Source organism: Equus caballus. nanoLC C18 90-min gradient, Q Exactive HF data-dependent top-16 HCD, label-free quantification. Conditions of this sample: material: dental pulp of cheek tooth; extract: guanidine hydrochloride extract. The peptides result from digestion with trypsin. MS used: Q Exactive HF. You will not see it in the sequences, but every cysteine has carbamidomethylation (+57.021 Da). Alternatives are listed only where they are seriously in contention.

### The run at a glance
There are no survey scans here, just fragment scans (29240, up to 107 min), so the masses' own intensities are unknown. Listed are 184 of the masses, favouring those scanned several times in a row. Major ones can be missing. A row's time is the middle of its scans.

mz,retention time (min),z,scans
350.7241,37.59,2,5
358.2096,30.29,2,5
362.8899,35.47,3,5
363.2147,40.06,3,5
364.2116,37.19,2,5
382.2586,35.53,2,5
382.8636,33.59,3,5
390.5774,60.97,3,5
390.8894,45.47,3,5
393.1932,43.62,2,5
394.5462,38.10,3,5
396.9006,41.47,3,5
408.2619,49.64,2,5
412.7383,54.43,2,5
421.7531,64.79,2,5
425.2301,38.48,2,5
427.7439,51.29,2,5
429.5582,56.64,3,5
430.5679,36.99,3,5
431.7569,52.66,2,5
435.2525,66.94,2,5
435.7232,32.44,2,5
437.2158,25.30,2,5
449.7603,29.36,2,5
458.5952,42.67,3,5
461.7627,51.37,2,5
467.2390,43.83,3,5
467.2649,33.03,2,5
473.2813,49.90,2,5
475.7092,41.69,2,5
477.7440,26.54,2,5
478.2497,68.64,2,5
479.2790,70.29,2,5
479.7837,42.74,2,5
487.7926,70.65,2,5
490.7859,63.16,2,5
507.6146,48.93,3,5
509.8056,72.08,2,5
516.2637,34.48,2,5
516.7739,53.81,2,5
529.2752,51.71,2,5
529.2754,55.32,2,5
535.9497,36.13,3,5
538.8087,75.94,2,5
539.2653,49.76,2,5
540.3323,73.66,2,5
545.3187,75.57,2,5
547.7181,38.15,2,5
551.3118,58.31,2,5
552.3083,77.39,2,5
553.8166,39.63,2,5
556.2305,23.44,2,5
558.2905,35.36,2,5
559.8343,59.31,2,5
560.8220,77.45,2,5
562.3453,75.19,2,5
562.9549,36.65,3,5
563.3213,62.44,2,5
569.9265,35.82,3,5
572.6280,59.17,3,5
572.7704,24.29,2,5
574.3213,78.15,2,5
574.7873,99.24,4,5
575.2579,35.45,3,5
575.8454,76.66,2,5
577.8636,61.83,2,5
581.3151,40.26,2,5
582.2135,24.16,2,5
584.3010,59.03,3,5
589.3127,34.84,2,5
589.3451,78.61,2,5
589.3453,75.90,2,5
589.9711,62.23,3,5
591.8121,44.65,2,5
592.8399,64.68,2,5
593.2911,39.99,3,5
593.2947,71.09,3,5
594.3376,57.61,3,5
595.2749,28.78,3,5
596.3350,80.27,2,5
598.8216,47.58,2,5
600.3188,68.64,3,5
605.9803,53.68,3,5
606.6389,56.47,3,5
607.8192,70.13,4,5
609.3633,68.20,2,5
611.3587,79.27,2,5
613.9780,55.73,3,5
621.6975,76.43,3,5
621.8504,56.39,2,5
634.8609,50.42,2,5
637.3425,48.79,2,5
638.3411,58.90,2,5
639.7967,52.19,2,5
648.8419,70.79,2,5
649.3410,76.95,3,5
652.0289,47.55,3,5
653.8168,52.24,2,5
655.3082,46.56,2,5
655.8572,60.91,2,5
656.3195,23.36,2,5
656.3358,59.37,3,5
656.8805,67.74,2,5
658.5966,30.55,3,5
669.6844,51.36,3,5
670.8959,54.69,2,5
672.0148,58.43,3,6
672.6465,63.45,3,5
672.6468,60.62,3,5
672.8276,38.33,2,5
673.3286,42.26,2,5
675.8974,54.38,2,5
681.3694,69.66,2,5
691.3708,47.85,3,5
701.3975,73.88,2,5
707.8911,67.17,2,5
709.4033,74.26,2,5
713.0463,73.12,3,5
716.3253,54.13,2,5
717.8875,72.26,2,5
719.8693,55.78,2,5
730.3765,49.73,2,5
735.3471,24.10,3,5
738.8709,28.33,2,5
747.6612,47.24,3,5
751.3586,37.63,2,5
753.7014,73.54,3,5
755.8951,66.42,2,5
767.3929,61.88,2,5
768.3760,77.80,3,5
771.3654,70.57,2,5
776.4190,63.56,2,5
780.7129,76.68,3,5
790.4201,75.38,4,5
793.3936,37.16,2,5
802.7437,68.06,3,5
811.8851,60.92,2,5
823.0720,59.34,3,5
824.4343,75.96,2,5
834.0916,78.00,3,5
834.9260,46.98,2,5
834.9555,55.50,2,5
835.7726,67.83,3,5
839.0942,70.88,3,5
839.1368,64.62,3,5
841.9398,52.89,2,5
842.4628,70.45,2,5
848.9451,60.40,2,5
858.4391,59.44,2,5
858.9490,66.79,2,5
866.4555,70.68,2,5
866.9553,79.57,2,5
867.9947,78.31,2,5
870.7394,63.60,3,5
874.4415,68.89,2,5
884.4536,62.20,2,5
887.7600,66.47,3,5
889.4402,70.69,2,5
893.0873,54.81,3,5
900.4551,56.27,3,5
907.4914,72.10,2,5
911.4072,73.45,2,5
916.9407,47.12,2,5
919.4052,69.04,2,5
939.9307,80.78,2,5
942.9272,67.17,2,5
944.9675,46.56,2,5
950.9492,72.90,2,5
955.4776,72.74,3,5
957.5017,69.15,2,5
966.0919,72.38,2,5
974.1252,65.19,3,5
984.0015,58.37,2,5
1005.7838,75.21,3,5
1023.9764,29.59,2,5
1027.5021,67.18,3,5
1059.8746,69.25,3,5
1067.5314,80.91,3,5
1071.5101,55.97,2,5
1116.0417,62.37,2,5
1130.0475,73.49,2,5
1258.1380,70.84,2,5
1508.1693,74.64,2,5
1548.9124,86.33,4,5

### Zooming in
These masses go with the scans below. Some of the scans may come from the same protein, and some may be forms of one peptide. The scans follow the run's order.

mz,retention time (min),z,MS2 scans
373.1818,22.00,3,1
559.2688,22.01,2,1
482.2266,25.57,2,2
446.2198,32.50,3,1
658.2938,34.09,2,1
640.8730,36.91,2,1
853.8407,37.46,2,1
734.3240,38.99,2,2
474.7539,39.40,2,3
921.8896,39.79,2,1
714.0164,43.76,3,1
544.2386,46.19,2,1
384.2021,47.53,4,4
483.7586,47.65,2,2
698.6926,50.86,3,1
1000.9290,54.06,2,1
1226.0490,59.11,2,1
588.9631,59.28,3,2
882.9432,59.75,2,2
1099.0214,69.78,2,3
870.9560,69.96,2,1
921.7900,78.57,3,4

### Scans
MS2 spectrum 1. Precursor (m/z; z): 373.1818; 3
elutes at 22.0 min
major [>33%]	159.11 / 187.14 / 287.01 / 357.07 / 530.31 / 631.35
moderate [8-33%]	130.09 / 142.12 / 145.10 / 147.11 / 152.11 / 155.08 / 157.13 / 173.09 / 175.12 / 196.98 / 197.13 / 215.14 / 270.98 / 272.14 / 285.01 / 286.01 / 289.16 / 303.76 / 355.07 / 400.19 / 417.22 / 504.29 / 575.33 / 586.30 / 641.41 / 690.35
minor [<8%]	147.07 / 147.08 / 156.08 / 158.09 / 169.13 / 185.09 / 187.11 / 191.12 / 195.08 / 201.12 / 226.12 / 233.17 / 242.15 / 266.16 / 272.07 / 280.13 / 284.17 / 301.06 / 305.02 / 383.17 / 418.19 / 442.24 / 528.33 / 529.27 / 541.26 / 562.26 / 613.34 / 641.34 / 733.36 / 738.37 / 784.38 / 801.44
Best candidate: DPTAFGSGTHK, fairly confident
From: Hyaluronan and proteoglycan link protein 1 (HAPLN1, Q28381)
Assigned peaks:
130.09 → y1-NH3
147.11 → y1
185.09 → a2
195.08 → b2-H2O
266.16 → y2-H2O
284.17 → y2
442.24 → y4
529.27 → y5
586.30 → y6
733.36 → y7

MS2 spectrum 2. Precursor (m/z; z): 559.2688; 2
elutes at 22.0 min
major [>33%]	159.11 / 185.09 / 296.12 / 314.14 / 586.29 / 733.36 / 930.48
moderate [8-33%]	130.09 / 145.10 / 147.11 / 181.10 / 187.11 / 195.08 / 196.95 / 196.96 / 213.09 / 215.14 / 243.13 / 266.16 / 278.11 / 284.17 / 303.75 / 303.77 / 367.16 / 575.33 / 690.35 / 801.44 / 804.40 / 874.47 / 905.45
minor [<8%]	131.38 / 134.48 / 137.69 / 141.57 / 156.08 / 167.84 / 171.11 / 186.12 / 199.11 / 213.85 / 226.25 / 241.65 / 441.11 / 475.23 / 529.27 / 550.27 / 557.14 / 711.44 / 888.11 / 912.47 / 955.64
The same neutral mass as scan 1, in a different charge state and at about the same time. The peaks in common include that scan's y1, y2, y5, y6 and y7.
Best candidate: DPTAFGSGTHK, confident
From: Hyaluronan and proteoglycan link protein 1 (HAPLN1, Q28381)
Assigned peaks:
130.09 → y1-NH3
147.11 → y1
171.11 → PT-CO internal
181.10 → PT-H2O internal
185.09 → a2
195.08 → b2-H2O
199.11 → PT internal
213.09 → b2
266.16 → y2-H2O
284.17 → y2
296.12 → b3-H2O
314.14 → b3
367.16 → b4-H2O
529.27 → y5
586.29 → y6
733.36 → y7
804.40 → y8
905.45 → y9

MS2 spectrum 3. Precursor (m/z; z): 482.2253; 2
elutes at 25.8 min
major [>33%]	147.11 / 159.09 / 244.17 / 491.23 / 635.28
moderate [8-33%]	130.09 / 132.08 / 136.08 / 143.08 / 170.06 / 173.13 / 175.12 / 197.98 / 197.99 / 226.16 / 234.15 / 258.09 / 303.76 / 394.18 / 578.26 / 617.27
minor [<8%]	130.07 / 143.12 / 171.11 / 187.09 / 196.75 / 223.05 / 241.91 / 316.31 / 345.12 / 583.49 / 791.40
Best candidate: AAWGSPCSK, confident
From: Fibrillin-1 (FBN1, F7CKI7)
Assigned peaks:
130.09 → y1-NH3
143.08 → b2
147.11 → y1
159.09 → immonium W
234.15 → y2
258.09 → PC internal
345.12 → SPC internal
394.18 → y3
491.23 → y4
578.26 → y5
617.27 → y6-H2O
635.28 → y6

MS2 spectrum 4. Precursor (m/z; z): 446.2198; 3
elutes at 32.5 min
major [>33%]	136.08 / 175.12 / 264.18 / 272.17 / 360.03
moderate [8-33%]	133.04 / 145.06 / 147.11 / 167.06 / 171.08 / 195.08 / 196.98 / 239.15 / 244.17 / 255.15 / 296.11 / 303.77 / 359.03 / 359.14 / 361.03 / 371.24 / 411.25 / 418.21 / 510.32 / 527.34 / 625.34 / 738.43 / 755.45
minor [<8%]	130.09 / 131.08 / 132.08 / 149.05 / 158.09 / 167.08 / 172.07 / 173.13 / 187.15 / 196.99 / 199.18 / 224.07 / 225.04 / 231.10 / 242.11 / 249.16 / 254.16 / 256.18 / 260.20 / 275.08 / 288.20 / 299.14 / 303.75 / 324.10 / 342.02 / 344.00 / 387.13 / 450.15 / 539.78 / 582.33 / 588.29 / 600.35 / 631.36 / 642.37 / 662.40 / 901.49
Best candidate: SGNCYLDVRPR, confident
From: Fibrillin-1 (FBN1, F7CKI7)
Assigned peaks:
133.04 → immonium C(cam)
136.08 → immonium Y
145.06 → b2
158.09 → y1-NH3
172.07 → GN internal
175.12 → y1
254.16 → y2-H2O
255.15 → y2-NH3
256.18 → VR internal
264.18 → y4++
272.17 → y2
275.08 → NC internal
296.11 → CY-CO internal
324.10 → CY internal
411.25 → y3-NH3
510.32 → y4-NH3
527.34 → y4
539.78 → y8++
588.29 → y9-NH3++
625.34 → y5-NH3
642.37 → y5
738.43 → y6-NH3
755.45 → y6
901.49 → y7-NH3

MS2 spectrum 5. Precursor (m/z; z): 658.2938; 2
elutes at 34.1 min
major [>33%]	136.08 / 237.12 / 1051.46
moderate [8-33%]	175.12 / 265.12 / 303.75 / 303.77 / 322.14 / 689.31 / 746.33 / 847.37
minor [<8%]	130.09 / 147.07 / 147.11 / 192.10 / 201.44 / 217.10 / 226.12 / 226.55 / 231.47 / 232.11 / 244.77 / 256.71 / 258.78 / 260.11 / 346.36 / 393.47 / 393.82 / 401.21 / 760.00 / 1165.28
Best candidate: TYGFTGPQCER, confident
From: Fibrillin-1 (FBN1, F7CKI7)
Assigned peaks:
136.08 → immonium Y
175.12 → y1
226.12 → PQ internal
237.12 → a2
265.12 → b2
322.14 → b3
689.31 → y5
746.33 → y6
847.37 → y7
1051.46 → y9

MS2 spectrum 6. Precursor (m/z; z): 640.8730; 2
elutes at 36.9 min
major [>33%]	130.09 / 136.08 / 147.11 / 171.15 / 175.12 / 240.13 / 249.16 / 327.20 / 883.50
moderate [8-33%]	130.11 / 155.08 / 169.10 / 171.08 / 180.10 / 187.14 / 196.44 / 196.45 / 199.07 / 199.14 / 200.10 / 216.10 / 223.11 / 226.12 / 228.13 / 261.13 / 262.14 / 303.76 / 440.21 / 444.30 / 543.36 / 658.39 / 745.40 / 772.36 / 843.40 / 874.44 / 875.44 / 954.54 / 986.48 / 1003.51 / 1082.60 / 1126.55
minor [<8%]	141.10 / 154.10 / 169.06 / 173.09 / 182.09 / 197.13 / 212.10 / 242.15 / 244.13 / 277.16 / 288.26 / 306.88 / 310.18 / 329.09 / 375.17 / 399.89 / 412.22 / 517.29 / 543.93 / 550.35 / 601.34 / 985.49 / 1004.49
Best candidate: VVQAPQDVVVAR, confident
From: Inactive tyrosine-protein kinase 7 (PTK7, A0A9L0RW16)
Assigned peaks:
171.15 → a2
175.12 → y1
199.14 → b2
310.18 → b3-NH3
327.20 → b3
440.21 → PQDV internal
444.30 → y4
543.36 → y5
658.39 → y6
883.50 → y8
954.54 → y9
1082.60 → y10

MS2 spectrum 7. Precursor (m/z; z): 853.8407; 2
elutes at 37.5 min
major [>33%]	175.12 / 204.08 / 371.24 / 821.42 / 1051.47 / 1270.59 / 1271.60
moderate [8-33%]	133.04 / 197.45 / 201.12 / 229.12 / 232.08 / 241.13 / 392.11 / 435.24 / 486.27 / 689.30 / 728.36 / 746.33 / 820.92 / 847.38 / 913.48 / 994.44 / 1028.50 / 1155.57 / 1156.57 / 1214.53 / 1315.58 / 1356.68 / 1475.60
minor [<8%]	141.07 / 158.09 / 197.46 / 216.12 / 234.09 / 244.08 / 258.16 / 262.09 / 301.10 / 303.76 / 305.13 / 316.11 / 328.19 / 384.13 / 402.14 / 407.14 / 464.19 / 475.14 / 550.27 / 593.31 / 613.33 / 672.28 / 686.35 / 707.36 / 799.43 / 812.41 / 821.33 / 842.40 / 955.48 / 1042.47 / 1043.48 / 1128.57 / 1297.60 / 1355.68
Against scan 5, the neutral mass is about 391.09 Da heavier. Shared peaks include that scan's y1, y5, y6, y7 and y9.
Best candidate: CACTYGFTGPQCER, confident
From: Fibrillin-1 (FBN1, F7CKI7)
Assigned peaks:
133.04 → a1
158.09 → y1-NH3
175.12 → y1
204.08 → a2
232.08 → b2
392.11 → b3
464.19 → y3
475.14 → b4-H2O
672.28 → y5-NH3
689.30 → y5
746.33 → y6
847.38 → y7
994.44 → y8
1051.47 → y9
1214.53 → y10
1315.58 → y11
1475.60 → y12

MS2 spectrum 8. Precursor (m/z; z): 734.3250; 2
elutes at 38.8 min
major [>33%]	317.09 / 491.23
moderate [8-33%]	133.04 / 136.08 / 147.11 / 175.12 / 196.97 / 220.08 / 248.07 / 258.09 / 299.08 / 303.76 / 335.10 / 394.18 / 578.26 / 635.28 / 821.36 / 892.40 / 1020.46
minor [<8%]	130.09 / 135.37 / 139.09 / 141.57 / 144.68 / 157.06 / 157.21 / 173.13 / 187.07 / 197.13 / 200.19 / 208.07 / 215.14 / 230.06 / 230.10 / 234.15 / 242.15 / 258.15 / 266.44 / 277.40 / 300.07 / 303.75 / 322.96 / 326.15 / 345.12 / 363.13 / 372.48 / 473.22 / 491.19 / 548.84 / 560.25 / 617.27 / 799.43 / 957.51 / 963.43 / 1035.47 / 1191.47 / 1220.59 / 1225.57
Compared with scan 3, this peptide measures about 504.20 Da heavier. Recurring here: scan 3's y1, y2, y3, y4, y5 and y6.
Best candidate: CSSLGAAWGSPCSK, confident
From: Fibrillin-1 (FBN1, F7CKI7)
Assigned peaks:
130.09 → y1-NH3
133.04 → a1
147.11 → y1
220.08 → a2
230.06 → b2-H2O
230.10 → PC-CO internal
234.15 → y2
242.15 → LGA internal
248.07 → b2
258.09 → PC internal
258.15 → SLG internal
317.09 → b3-H2O
335.10 → b3
345.12 → SPC internal
394.18 → y3
473.22 → y4-H2O
491.23 → y4
560.25 → y5-H2O
578.26 → y5
617.27 → y6-H2O
635.28 → y6
821.36 → y7
892.40 → y8
963.43 → y9
1020.46 → y10

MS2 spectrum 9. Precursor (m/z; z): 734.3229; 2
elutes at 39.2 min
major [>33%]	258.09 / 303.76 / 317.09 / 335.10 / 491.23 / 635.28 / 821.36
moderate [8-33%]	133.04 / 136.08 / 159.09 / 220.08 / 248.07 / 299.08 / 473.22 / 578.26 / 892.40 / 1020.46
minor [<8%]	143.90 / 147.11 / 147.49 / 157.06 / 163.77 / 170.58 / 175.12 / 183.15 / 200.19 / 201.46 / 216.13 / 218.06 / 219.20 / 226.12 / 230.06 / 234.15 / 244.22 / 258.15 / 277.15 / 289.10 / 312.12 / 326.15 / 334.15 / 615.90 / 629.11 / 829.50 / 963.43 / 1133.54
The same precursor as scan 8 and at about the same time. Shared peaks include scan 8's y2, y4, y5, y6, y7, y8, y9 and y10.
Best candidate: CSSLGAAWGSPCSK, confident
From: Fibrillin-1 (FBN1, F7CKI7)
Assigned peaks:
133.04 → a1
147.11 → y1
159.09 → immonium W
216.13 → y2-H2O
220.08 → a2
230.06 → b2-H2O
234.15 → y2
248.07 → b2
258.09 → PC internal
258.15 → SLG internal
317.09 → b3-H2O
335.10 → b3
473.22 → y4-H2O
491.23 → y4
578.26 → y5
635.28 → y6
821.36 → y7
892.40 → y8
963.43 → y9
1020.46 → y10
1133.54 → y11

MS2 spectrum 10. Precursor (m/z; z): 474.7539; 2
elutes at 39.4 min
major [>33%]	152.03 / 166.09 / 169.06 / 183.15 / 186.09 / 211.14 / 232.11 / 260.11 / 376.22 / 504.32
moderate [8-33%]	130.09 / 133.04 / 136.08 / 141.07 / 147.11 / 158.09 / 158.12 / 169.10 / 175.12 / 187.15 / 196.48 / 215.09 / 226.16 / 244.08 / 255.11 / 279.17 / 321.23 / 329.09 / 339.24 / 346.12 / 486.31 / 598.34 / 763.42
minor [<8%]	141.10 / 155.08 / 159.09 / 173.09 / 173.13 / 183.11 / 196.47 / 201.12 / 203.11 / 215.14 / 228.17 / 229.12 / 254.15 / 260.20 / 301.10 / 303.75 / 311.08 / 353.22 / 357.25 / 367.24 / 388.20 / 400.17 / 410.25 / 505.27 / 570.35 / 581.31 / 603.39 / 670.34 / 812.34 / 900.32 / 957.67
Best candidate: GQCVKPLF, confident
From: Fibrillin-1 (FBN1, F7CKI7)
Assigned peaks:
133.04 → immonium C(cam)
158.09 → a2
166.09 → y1
169.06 → b2-NH3
186.09 → b2
279.17 → y2
329.09 → b3-NH3
339.24 → KPL internal
346.12 → b3
376.22 → y3
388.20 → CVK internal
486.31 → y4-H2O
504.32 → y4
603.39 → y5
670.34 → b6
763.42 → y6

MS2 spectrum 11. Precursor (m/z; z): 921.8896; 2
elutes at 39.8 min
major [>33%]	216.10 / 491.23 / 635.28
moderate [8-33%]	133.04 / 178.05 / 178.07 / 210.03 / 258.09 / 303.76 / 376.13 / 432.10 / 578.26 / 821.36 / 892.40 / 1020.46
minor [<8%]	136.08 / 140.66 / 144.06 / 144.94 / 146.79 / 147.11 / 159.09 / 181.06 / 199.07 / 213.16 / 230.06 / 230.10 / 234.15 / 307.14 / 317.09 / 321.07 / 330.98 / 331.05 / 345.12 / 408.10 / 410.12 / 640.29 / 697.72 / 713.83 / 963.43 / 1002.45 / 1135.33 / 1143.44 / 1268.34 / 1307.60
Against scan 8, the neutral mass is about 375.13 Da heavier. Shared peaks include scan 8's y2, y4, y5, y6, y7, y8, y9 and y10.
Best candidate: SQCCSSLGAAWGSPCSK, confident
From: Fibrillin-1 (FBN1, F7CKI7)
Assigned peaks:
133.04 → immonium C(cam)
147.11 → y1
159.09 → immonium W
199.07 → b2-NH3
216.10 → b2
230.10 → PC-CO internal
234.15 → y2
258.09 → PC internal
321.07 → CC internal
345.12 → SPC internal
376.13 → b3
408.10 → CCS internal
491.23 → y4
578.26 → y5
635.28 → y6
821.36 → y7
892.40 → y8
963.43 → y9
1002.45 → y10-H2O
1020.46 → y10
1307.60 → y13

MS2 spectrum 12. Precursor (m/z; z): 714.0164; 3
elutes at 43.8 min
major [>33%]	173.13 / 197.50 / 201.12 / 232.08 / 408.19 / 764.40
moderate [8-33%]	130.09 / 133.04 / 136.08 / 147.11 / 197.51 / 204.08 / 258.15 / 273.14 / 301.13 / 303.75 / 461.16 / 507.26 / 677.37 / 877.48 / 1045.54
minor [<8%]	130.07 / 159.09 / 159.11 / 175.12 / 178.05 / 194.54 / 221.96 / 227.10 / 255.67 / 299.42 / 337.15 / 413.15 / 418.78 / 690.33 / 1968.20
Best candidate: TVISNQM[Oxidation]CQGQLSGIVCTK, fairly confident
From: Fibrillin-1 (FBN1, F7CKI7)
Assigned peaks:
130.09 → y1-NH3
133.04 → immonium C(cam)
147.11 → y1
173.13 → a2
201.12 → b2
258.15 → LSG internal
408.19 → y3
507.26 → y4
677.37 → y6
764.40 → y7
877.48 → y8
1045.54 → y10-NH3

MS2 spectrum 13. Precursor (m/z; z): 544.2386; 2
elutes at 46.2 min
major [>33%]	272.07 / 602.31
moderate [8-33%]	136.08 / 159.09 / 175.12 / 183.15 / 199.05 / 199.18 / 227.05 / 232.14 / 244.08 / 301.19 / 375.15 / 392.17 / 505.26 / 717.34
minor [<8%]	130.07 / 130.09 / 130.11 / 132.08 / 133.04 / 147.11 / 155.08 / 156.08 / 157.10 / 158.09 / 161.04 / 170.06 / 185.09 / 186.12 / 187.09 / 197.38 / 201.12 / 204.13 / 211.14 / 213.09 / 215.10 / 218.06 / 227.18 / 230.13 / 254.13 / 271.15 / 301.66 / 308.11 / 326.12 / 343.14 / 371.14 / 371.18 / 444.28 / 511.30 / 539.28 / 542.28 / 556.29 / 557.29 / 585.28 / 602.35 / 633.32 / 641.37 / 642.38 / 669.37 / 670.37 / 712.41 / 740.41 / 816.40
Best candidate: CQ[Ammonia-loss]VDPICGR, fairly confident
From: Fibrillin-1 (FBN1, F7CKI7)
Assigned peaks:
133.04 → a1
158.09 → y1-NH3
175.12 → y1
183.15 → PI-CO internal
185.09 → DP-CO internal
211.14 → PI internal
213.09 → DP internal
215.10 → VD internal
218.06 → CG internal
232.14 → y2
244.08 → a2
272.07 → b2
301.66 → y5++
343.14 → a3
371.14 → b3
371.18 → PIC internal
375.15 → y3-NH3
392.17 → y3
505.26 → y4
585.28 → y5-NH3
602.31 → y5
717.34 → y6
816.40 → y7

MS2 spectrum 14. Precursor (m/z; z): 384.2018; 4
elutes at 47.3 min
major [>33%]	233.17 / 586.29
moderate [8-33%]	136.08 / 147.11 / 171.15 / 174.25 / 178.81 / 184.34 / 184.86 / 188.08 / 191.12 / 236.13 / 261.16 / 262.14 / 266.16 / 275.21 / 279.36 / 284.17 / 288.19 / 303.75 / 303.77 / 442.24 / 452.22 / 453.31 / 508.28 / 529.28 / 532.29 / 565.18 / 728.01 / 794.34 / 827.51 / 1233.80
Relative to scan 1, the neutral mass is about 416.25 Da heavier. Recurring here: scan 1's y1, y2, y4, y5 and y6.
Best candidate: FLRDPTAFGSGTHK, confident
From: Hyaluronan and proteoglycan link protein 1 (HAPLN1, Q28381)
Assigned peaks:
147.11 → y1
233.17 → a2
261.16 → b2
266.16 → y2-H2O
284.17 → y2
442.24 → y4
529.28 → y5
532.29 → b4
586.29 → y6

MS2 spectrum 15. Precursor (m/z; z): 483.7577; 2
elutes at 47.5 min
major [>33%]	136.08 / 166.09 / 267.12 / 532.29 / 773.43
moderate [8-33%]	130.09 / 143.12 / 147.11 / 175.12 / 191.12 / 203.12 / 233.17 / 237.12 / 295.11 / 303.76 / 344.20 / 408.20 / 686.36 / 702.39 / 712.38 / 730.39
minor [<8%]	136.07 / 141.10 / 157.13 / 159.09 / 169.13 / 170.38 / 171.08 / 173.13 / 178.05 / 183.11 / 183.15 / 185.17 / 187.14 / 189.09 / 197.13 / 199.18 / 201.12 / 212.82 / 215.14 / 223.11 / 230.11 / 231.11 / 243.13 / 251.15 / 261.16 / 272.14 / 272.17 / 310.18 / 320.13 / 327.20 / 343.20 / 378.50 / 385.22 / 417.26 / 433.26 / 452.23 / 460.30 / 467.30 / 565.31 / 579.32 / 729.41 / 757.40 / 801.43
Best candidate: FLRDPTAF, fairly confident
From: Hyaluronan and proteoglycan link protein 1 (HAPLN1, Q28381)
Assigned peaks:
166.09 → y1
233.17 → a2
237.12 → y2
261.16 → b2
385.22 → LRD internal
417.26 → b3
532.29 → b4
702.39 → a6
712.38 → b6-H2O
730.39 → b6
773.43 → a7
801.43 → b7

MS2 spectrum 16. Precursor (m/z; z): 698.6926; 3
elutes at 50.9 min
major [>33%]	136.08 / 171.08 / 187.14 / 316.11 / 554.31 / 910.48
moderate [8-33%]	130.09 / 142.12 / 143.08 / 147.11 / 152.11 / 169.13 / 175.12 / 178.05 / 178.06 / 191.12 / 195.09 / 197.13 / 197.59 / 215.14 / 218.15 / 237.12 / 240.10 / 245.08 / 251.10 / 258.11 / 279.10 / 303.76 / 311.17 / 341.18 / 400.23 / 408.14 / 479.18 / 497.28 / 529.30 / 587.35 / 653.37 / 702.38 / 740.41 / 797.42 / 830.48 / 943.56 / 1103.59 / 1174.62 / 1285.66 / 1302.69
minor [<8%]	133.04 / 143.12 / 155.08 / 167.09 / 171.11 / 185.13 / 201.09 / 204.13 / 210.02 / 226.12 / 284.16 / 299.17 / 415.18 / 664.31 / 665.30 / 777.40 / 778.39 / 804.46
Best candidate: LTYDEAVQACLKDGAQIAK, confident
From: Hyaluronan and proteoglycan link protein 1 (HAPLN1, Q28381)
Assigned peaks:
130.09 → y1-NH3
133.04 → immonium C(cam)
136.08 → immonium Y
147.11 → y1
187.14 → a2
197.13 → b2-H2O
215.14 → b2
218.15 → y2
299.17 → AVQ internal
316.11 → DEA internal
408.14 → YDE internal
415.18 → DEAV internal
479.18 → YDEA internal
587.35 → y6
702.38 → y7
830.48 → y8
943.56 → y9
1103.59 → y10
1174.62 → y11
1285.66 → y12-NH3
1302.69 → y12

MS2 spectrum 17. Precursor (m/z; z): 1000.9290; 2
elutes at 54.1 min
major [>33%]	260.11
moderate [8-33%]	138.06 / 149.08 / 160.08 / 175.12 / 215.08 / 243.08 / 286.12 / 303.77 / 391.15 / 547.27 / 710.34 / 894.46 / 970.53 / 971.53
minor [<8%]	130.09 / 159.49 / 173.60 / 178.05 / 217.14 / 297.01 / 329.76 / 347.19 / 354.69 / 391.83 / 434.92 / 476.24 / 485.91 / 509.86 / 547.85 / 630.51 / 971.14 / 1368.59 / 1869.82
Best candidate: MQMLEDEDDLAYAEAEK, confident
From: Cytoplasmic dynein 1 heavy chain 1 (DYNC1H1, A0A9L0TRH1)
Assigned peaks:
130.09 → y1-NH3
243.08 → b2-NH3
260.11 → b2
347.19 → y3
391.15 → b3
476.24 → y4
547.27 → y5
710.34 → y6
894.46 → y8
1368.59 → y12
1869.82 → y16

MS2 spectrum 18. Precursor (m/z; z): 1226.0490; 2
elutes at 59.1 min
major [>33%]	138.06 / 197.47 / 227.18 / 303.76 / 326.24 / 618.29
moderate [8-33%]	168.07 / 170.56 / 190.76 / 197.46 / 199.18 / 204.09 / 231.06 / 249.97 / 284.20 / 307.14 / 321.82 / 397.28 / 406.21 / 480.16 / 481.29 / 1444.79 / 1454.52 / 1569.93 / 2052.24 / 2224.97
Best candidate: IIVAIDDSAVDMDECGEPDVCK, fairly confident
From: Fibrillin-1 (FBN1, F7CKI7)
Assigned peaks:
199.18 → a2
227.18 → b2
231.06 → DD internal
284.20 → IVA internal
307.14 → y2
326.24 → b3
397.28 → b4
406.21 → y3
618.29 → y5
1454.52 → y12

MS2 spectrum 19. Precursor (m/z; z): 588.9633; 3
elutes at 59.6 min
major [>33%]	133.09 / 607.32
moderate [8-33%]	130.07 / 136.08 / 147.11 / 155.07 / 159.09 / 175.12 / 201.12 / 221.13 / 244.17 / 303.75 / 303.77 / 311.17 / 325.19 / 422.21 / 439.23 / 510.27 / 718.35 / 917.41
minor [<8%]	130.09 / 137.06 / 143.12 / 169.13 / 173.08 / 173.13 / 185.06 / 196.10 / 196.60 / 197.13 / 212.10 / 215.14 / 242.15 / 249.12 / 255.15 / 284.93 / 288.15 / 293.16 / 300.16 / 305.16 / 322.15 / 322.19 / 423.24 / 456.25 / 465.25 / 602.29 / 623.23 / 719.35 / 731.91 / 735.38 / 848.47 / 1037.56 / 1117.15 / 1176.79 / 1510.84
Best candidate: NPVQYWEIQPSTFR, confident
From: Decorin (DCN, O46542)
Assigned peaks:
136.08 → immonium Y
159.09 → immonium W
169.13 → PV-CO internal
175.12 → y1
197.13 → PV internal
212.10 → b2
221.13 → TF-CO internal
242.15 → IQ internal
249.12 → TF internal
293.16 → b3-H2O
305.16 → y2-NH3
311.17 → b3
322.19 → y2
325.19 → PVQ internal
422.21 → b4-NH3
423.24 → y3
439.23 → b4
510.27 → y4
602.29 → b5
607.32 → y5
718.35 → y6-NH3
719.35 → y11-NH3++
735.38 → y6
848.47 → y7
917.41 → b7

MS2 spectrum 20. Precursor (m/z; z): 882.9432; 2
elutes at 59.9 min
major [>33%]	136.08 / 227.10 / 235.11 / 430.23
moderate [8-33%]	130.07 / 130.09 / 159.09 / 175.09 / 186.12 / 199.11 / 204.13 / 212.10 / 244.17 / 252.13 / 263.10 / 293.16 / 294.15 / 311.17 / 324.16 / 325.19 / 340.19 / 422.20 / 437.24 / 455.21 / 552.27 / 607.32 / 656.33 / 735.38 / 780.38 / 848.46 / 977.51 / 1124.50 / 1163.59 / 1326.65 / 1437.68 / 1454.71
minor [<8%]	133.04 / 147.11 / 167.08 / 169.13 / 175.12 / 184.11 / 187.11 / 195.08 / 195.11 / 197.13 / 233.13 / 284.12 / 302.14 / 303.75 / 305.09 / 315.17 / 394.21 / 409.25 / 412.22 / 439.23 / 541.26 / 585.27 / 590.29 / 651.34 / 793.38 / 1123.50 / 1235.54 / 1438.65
Same neutral mass as scan 19, in a different charge state and at about the same time. Recurring here: that scan's b2, b3, b4, y1, y5, y6 and y7.
Best candidate: NPVQYWEIQPSTFR, confident
From: Decorin (DCN, O46542)
Assigned peaks:
136.08 → immonium Y
159.09 → immonium W
175.12 → y1
184.11 → a2
195.08 → b2-NH3
212.10 → b2
293.16 → b3-H2O
294.15 → b3-NH3
311.17 → b3
325.19 → PVQ internal
422.20 → b4-NH3
439.23 → b4
585.27 → b5-NH3
590.29 → y5-NH3
607.32 → y5
735.38 → y6
848.46 → y7
977.51 → y8
1163.59 → y9
1326.65 → y10
1437.68 → y11-NH3
1454.71 → y11

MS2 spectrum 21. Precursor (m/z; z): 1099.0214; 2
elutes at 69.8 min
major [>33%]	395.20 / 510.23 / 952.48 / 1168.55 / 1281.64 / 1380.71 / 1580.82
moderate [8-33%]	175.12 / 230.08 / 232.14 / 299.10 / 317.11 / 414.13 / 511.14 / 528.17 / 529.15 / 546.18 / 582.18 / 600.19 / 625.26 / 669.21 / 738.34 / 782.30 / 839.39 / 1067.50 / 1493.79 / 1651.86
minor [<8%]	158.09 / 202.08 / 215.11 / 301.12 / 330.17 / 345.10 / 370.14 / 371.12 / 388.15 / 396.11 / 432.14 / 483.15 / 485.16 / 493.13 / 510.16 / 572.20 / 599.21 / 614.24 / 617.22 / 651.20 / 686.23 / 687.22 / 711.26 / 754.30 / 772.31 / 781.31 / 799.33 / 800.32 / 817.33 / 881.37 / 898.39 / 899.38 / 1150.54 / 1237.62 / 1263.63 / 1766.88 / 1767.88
Best candidate: GGSDNDASLVITDLTLDDYGR, confident
From: Hyaluronan and proteoglycan link protein 1 (HAPLN1, Q28381)
Assigned peaks:
158.09 → y1-NH3
175.12 → y1
202.08 → b3
215.11 → y2-NH3
230.08 → DN internal
232.14 → y2
299.10 → b4-H2O
301.12 → NDA internal
317.11 → b4
330.17 → ITD internal
345.10 → DND internal
388.15 → NDAS internal
395.20 → y3
414.13 → b5-NH3
432.14 → SDND internal
510.23 → y4
528.17 → b6-H2O
529.15 → b6-NH3
546.18 → b6
599.21 → b7-H2O
600.19 → b7-NH3
617.22 → b7
625.26 → y5
687.22 → b8-NH3
738.34 → y6
799.33 → b9-H2O
800.32 → b9-NH3
817.33 → b9
839.39 → y7
898.39 → b10-H2O
899.38 → b10-NH3
952.48 → y8
1067.50 → y9
1150.54 → y10-H2O
1168.55 → y10
1263.63 → y11-H2O
1281.64 → y11
1380.71 → y12
1493.79 → y13
1580.82 → y14
1651.86 → y15
1766.88 → y16
1767.88 → y16 M+1

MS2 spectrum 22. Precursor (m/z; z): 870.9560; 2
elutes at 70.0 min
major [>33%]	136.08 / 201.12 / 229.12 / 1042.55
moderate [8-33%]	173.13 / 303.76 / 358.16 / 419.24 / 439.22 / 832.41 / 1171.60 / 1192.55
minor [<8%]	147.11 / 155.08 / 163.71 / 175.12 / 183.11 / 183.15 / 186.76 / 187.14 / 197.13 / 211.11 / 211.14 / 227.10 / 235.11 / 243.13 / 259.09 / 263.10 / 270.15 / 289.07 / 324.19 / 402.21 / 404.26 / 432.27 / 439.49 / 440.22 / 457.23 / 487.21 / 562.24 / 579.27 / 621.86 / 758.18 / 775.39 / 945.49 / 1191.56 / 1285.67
Best candidate: EVLDLEPLGPVCPFR, confident
From: Decorin (DCN, O46542)
Assigned peaks:
155.08 → GP internal
175.12 → y1
183.15 → PL-CO internal
197.13 → PV internal
201.12 → a2
211.11 → b2-H2O
211.14 → PL internal
227.10 → EP internal
229.12 → b2
243.13 → LE internal
324.19 → b3-H2O
358.16 → DLE internal
402.21 → y3-NH3
419.24 → y3
439.22 → b4-H2O
457.23 → b4
562.24 → y4-NH3
579.27 → y4
775.39 → y6
832.41 → y7
945.49 → y8
1042.55 → y9
1171.60 → y10

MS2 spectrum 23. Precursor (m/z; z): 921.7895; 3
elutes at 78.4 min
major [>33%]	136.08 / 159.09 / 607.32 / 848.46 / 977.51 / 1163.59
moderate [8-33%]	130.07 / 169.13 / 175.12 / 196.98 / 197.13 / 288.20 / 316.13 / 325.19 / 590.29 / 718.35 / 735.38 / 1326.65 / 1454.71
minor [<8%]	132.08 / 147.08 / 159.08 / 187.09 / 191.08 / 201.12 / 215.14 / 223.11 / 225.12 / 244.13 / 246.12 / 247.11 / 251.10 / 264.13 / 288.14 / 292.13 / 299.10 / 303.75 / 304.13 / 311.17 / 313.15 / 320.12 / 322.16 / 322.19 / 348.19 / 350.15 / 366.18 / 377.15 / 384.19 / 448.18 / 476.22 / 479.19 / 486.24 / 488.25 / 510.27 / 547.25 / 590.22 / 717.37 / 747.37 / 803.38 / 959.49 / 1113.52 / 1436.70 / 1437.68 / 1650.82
Relative to scan 20, this peptide measures about 998.47 Da heavier. Recurring here: scan 20's y1, y5, y6, y7, y8, y9, y10 and y11.
Best candidate: ASYSGVSLFSNPVQYWEIQPSTFR, confident
From: Decorin (DCN, O46542)
Assigned peaks:
136.08 → immonium Y
159.08 → b2
159.09 → immonium W
169.13 → PV-CO internal
175.12 → y1
197.13 → PV internal
201.12 → SL internal
223.11 → SY-CO internal
244.13 → SGV internal
251.10 → SY internal
264.13 → QY-CO internal
288.14 → WE-CO internal
292.13 → QY internal
304.13 → b3-H2O
311.17 → NPV internal
313.15 → QPS internal
316.13 → WE internal
322.16 → YW-CO internal
322.19 → y2
325.19 → PVQ internal
348.19 → SLF internal
350.15 → YW internal
448.18 → b5-H2O
479.19 → YWE internal
488.25 → PVQY internal
510.27 → y4
547.25 → b6-H2O
590.29 → y5-NH3
607.32 → y5
717.37 → y6-H2O
718.35 → y6-NH3
735.38 → y6
747.37 → b8-H2O
803.38 → PVQYWE internal
848.46 → y7
959.49 → y8-H2O
977.51 → y8
1113.52 → b11
1163.59 → y9
1326.65 → y10
1436.70 → y11-H2O
1454.71 → y11

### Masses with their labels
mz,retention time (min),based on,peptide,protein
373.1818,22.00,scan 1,DPTAFGSGTHK,HAPLN1
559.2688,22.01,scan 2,DPTAFGSGTHK,HAPLN1
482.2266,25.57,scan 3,AAWGSPCSK,FBN1
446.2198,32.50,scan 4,SGNCYLDVRPR,FBN1
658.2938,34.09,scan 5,TYGFTGPQCER,FBN1
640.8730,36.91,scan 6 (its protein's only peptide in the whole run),VVQAPQDVVVAR,PTK7 (rests on one peptide)
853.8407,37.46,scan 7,CACTYGFTGPQCER,FBN1
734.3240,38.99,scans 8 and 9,CSSLGAAWGSPCSK,FBN1
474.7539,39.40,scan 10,GQCVKPLF,FBN1
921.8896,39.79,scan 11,SQCCSSLGAAWGSPCSK,FBN1
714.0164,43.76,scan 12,TVISNQM[Oxidation]CQGQLSGIVCTK,FBN1
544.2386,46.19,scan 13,CQ[Ammonia-loss]VDPICGR,FBN1
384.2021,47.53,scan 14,FLRDPTAFGSGTHK,HAPLN1
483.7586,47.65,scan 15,FLRDPTAF,HAPLN1
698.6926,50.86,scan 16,LTYDEAVQACLKDGAQIAK,HAPLN1
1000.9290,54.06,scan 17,MQMLEDEDDLAYAEAEK,DYNC1H1
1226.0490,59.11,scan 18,IIVAIDDSAVDMDECGEPDVCK,FBN1
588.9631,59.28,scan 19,NPVQYWEIQPSTFR,DCN
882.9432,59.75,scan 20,NPVQYWEIQPSTFR,DCN
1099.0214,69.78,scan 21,GGSDNDASLVITDLTLDDYGR,HAPLN1
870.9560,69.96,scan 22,EVLDLEPLGPVCPFR,DCN
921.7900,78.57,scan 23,ASYSGVSLFSNPVQYWEIQPSTFR,DCN

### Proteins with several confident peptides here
- Scans 1, 2, 14, 15, 16 and 21: 5 peptides of Hyaluronan and proteoglycan link protein 1 (HAPLN1, Q28381). These scans cover residues 63-76, 116-136 and 270-288 of its 354 residues.
- Scans 3, 4, 5, 7, 8, 9, 10, 11, 12, 13 and 18: 10 peptides of Fibrillin-1 (FBN1, F7CKI7). These scans cover residues 166-179, 188-206, 668-675, 876-901, 1534-1544 and 2120-2141 of its 2874 residues.
- Scans 19, 20, 22 and 23: 3 peptides of Decorin (DCN, O46542). These scans cover residues 44-58 and 323-346 of its 360 residues.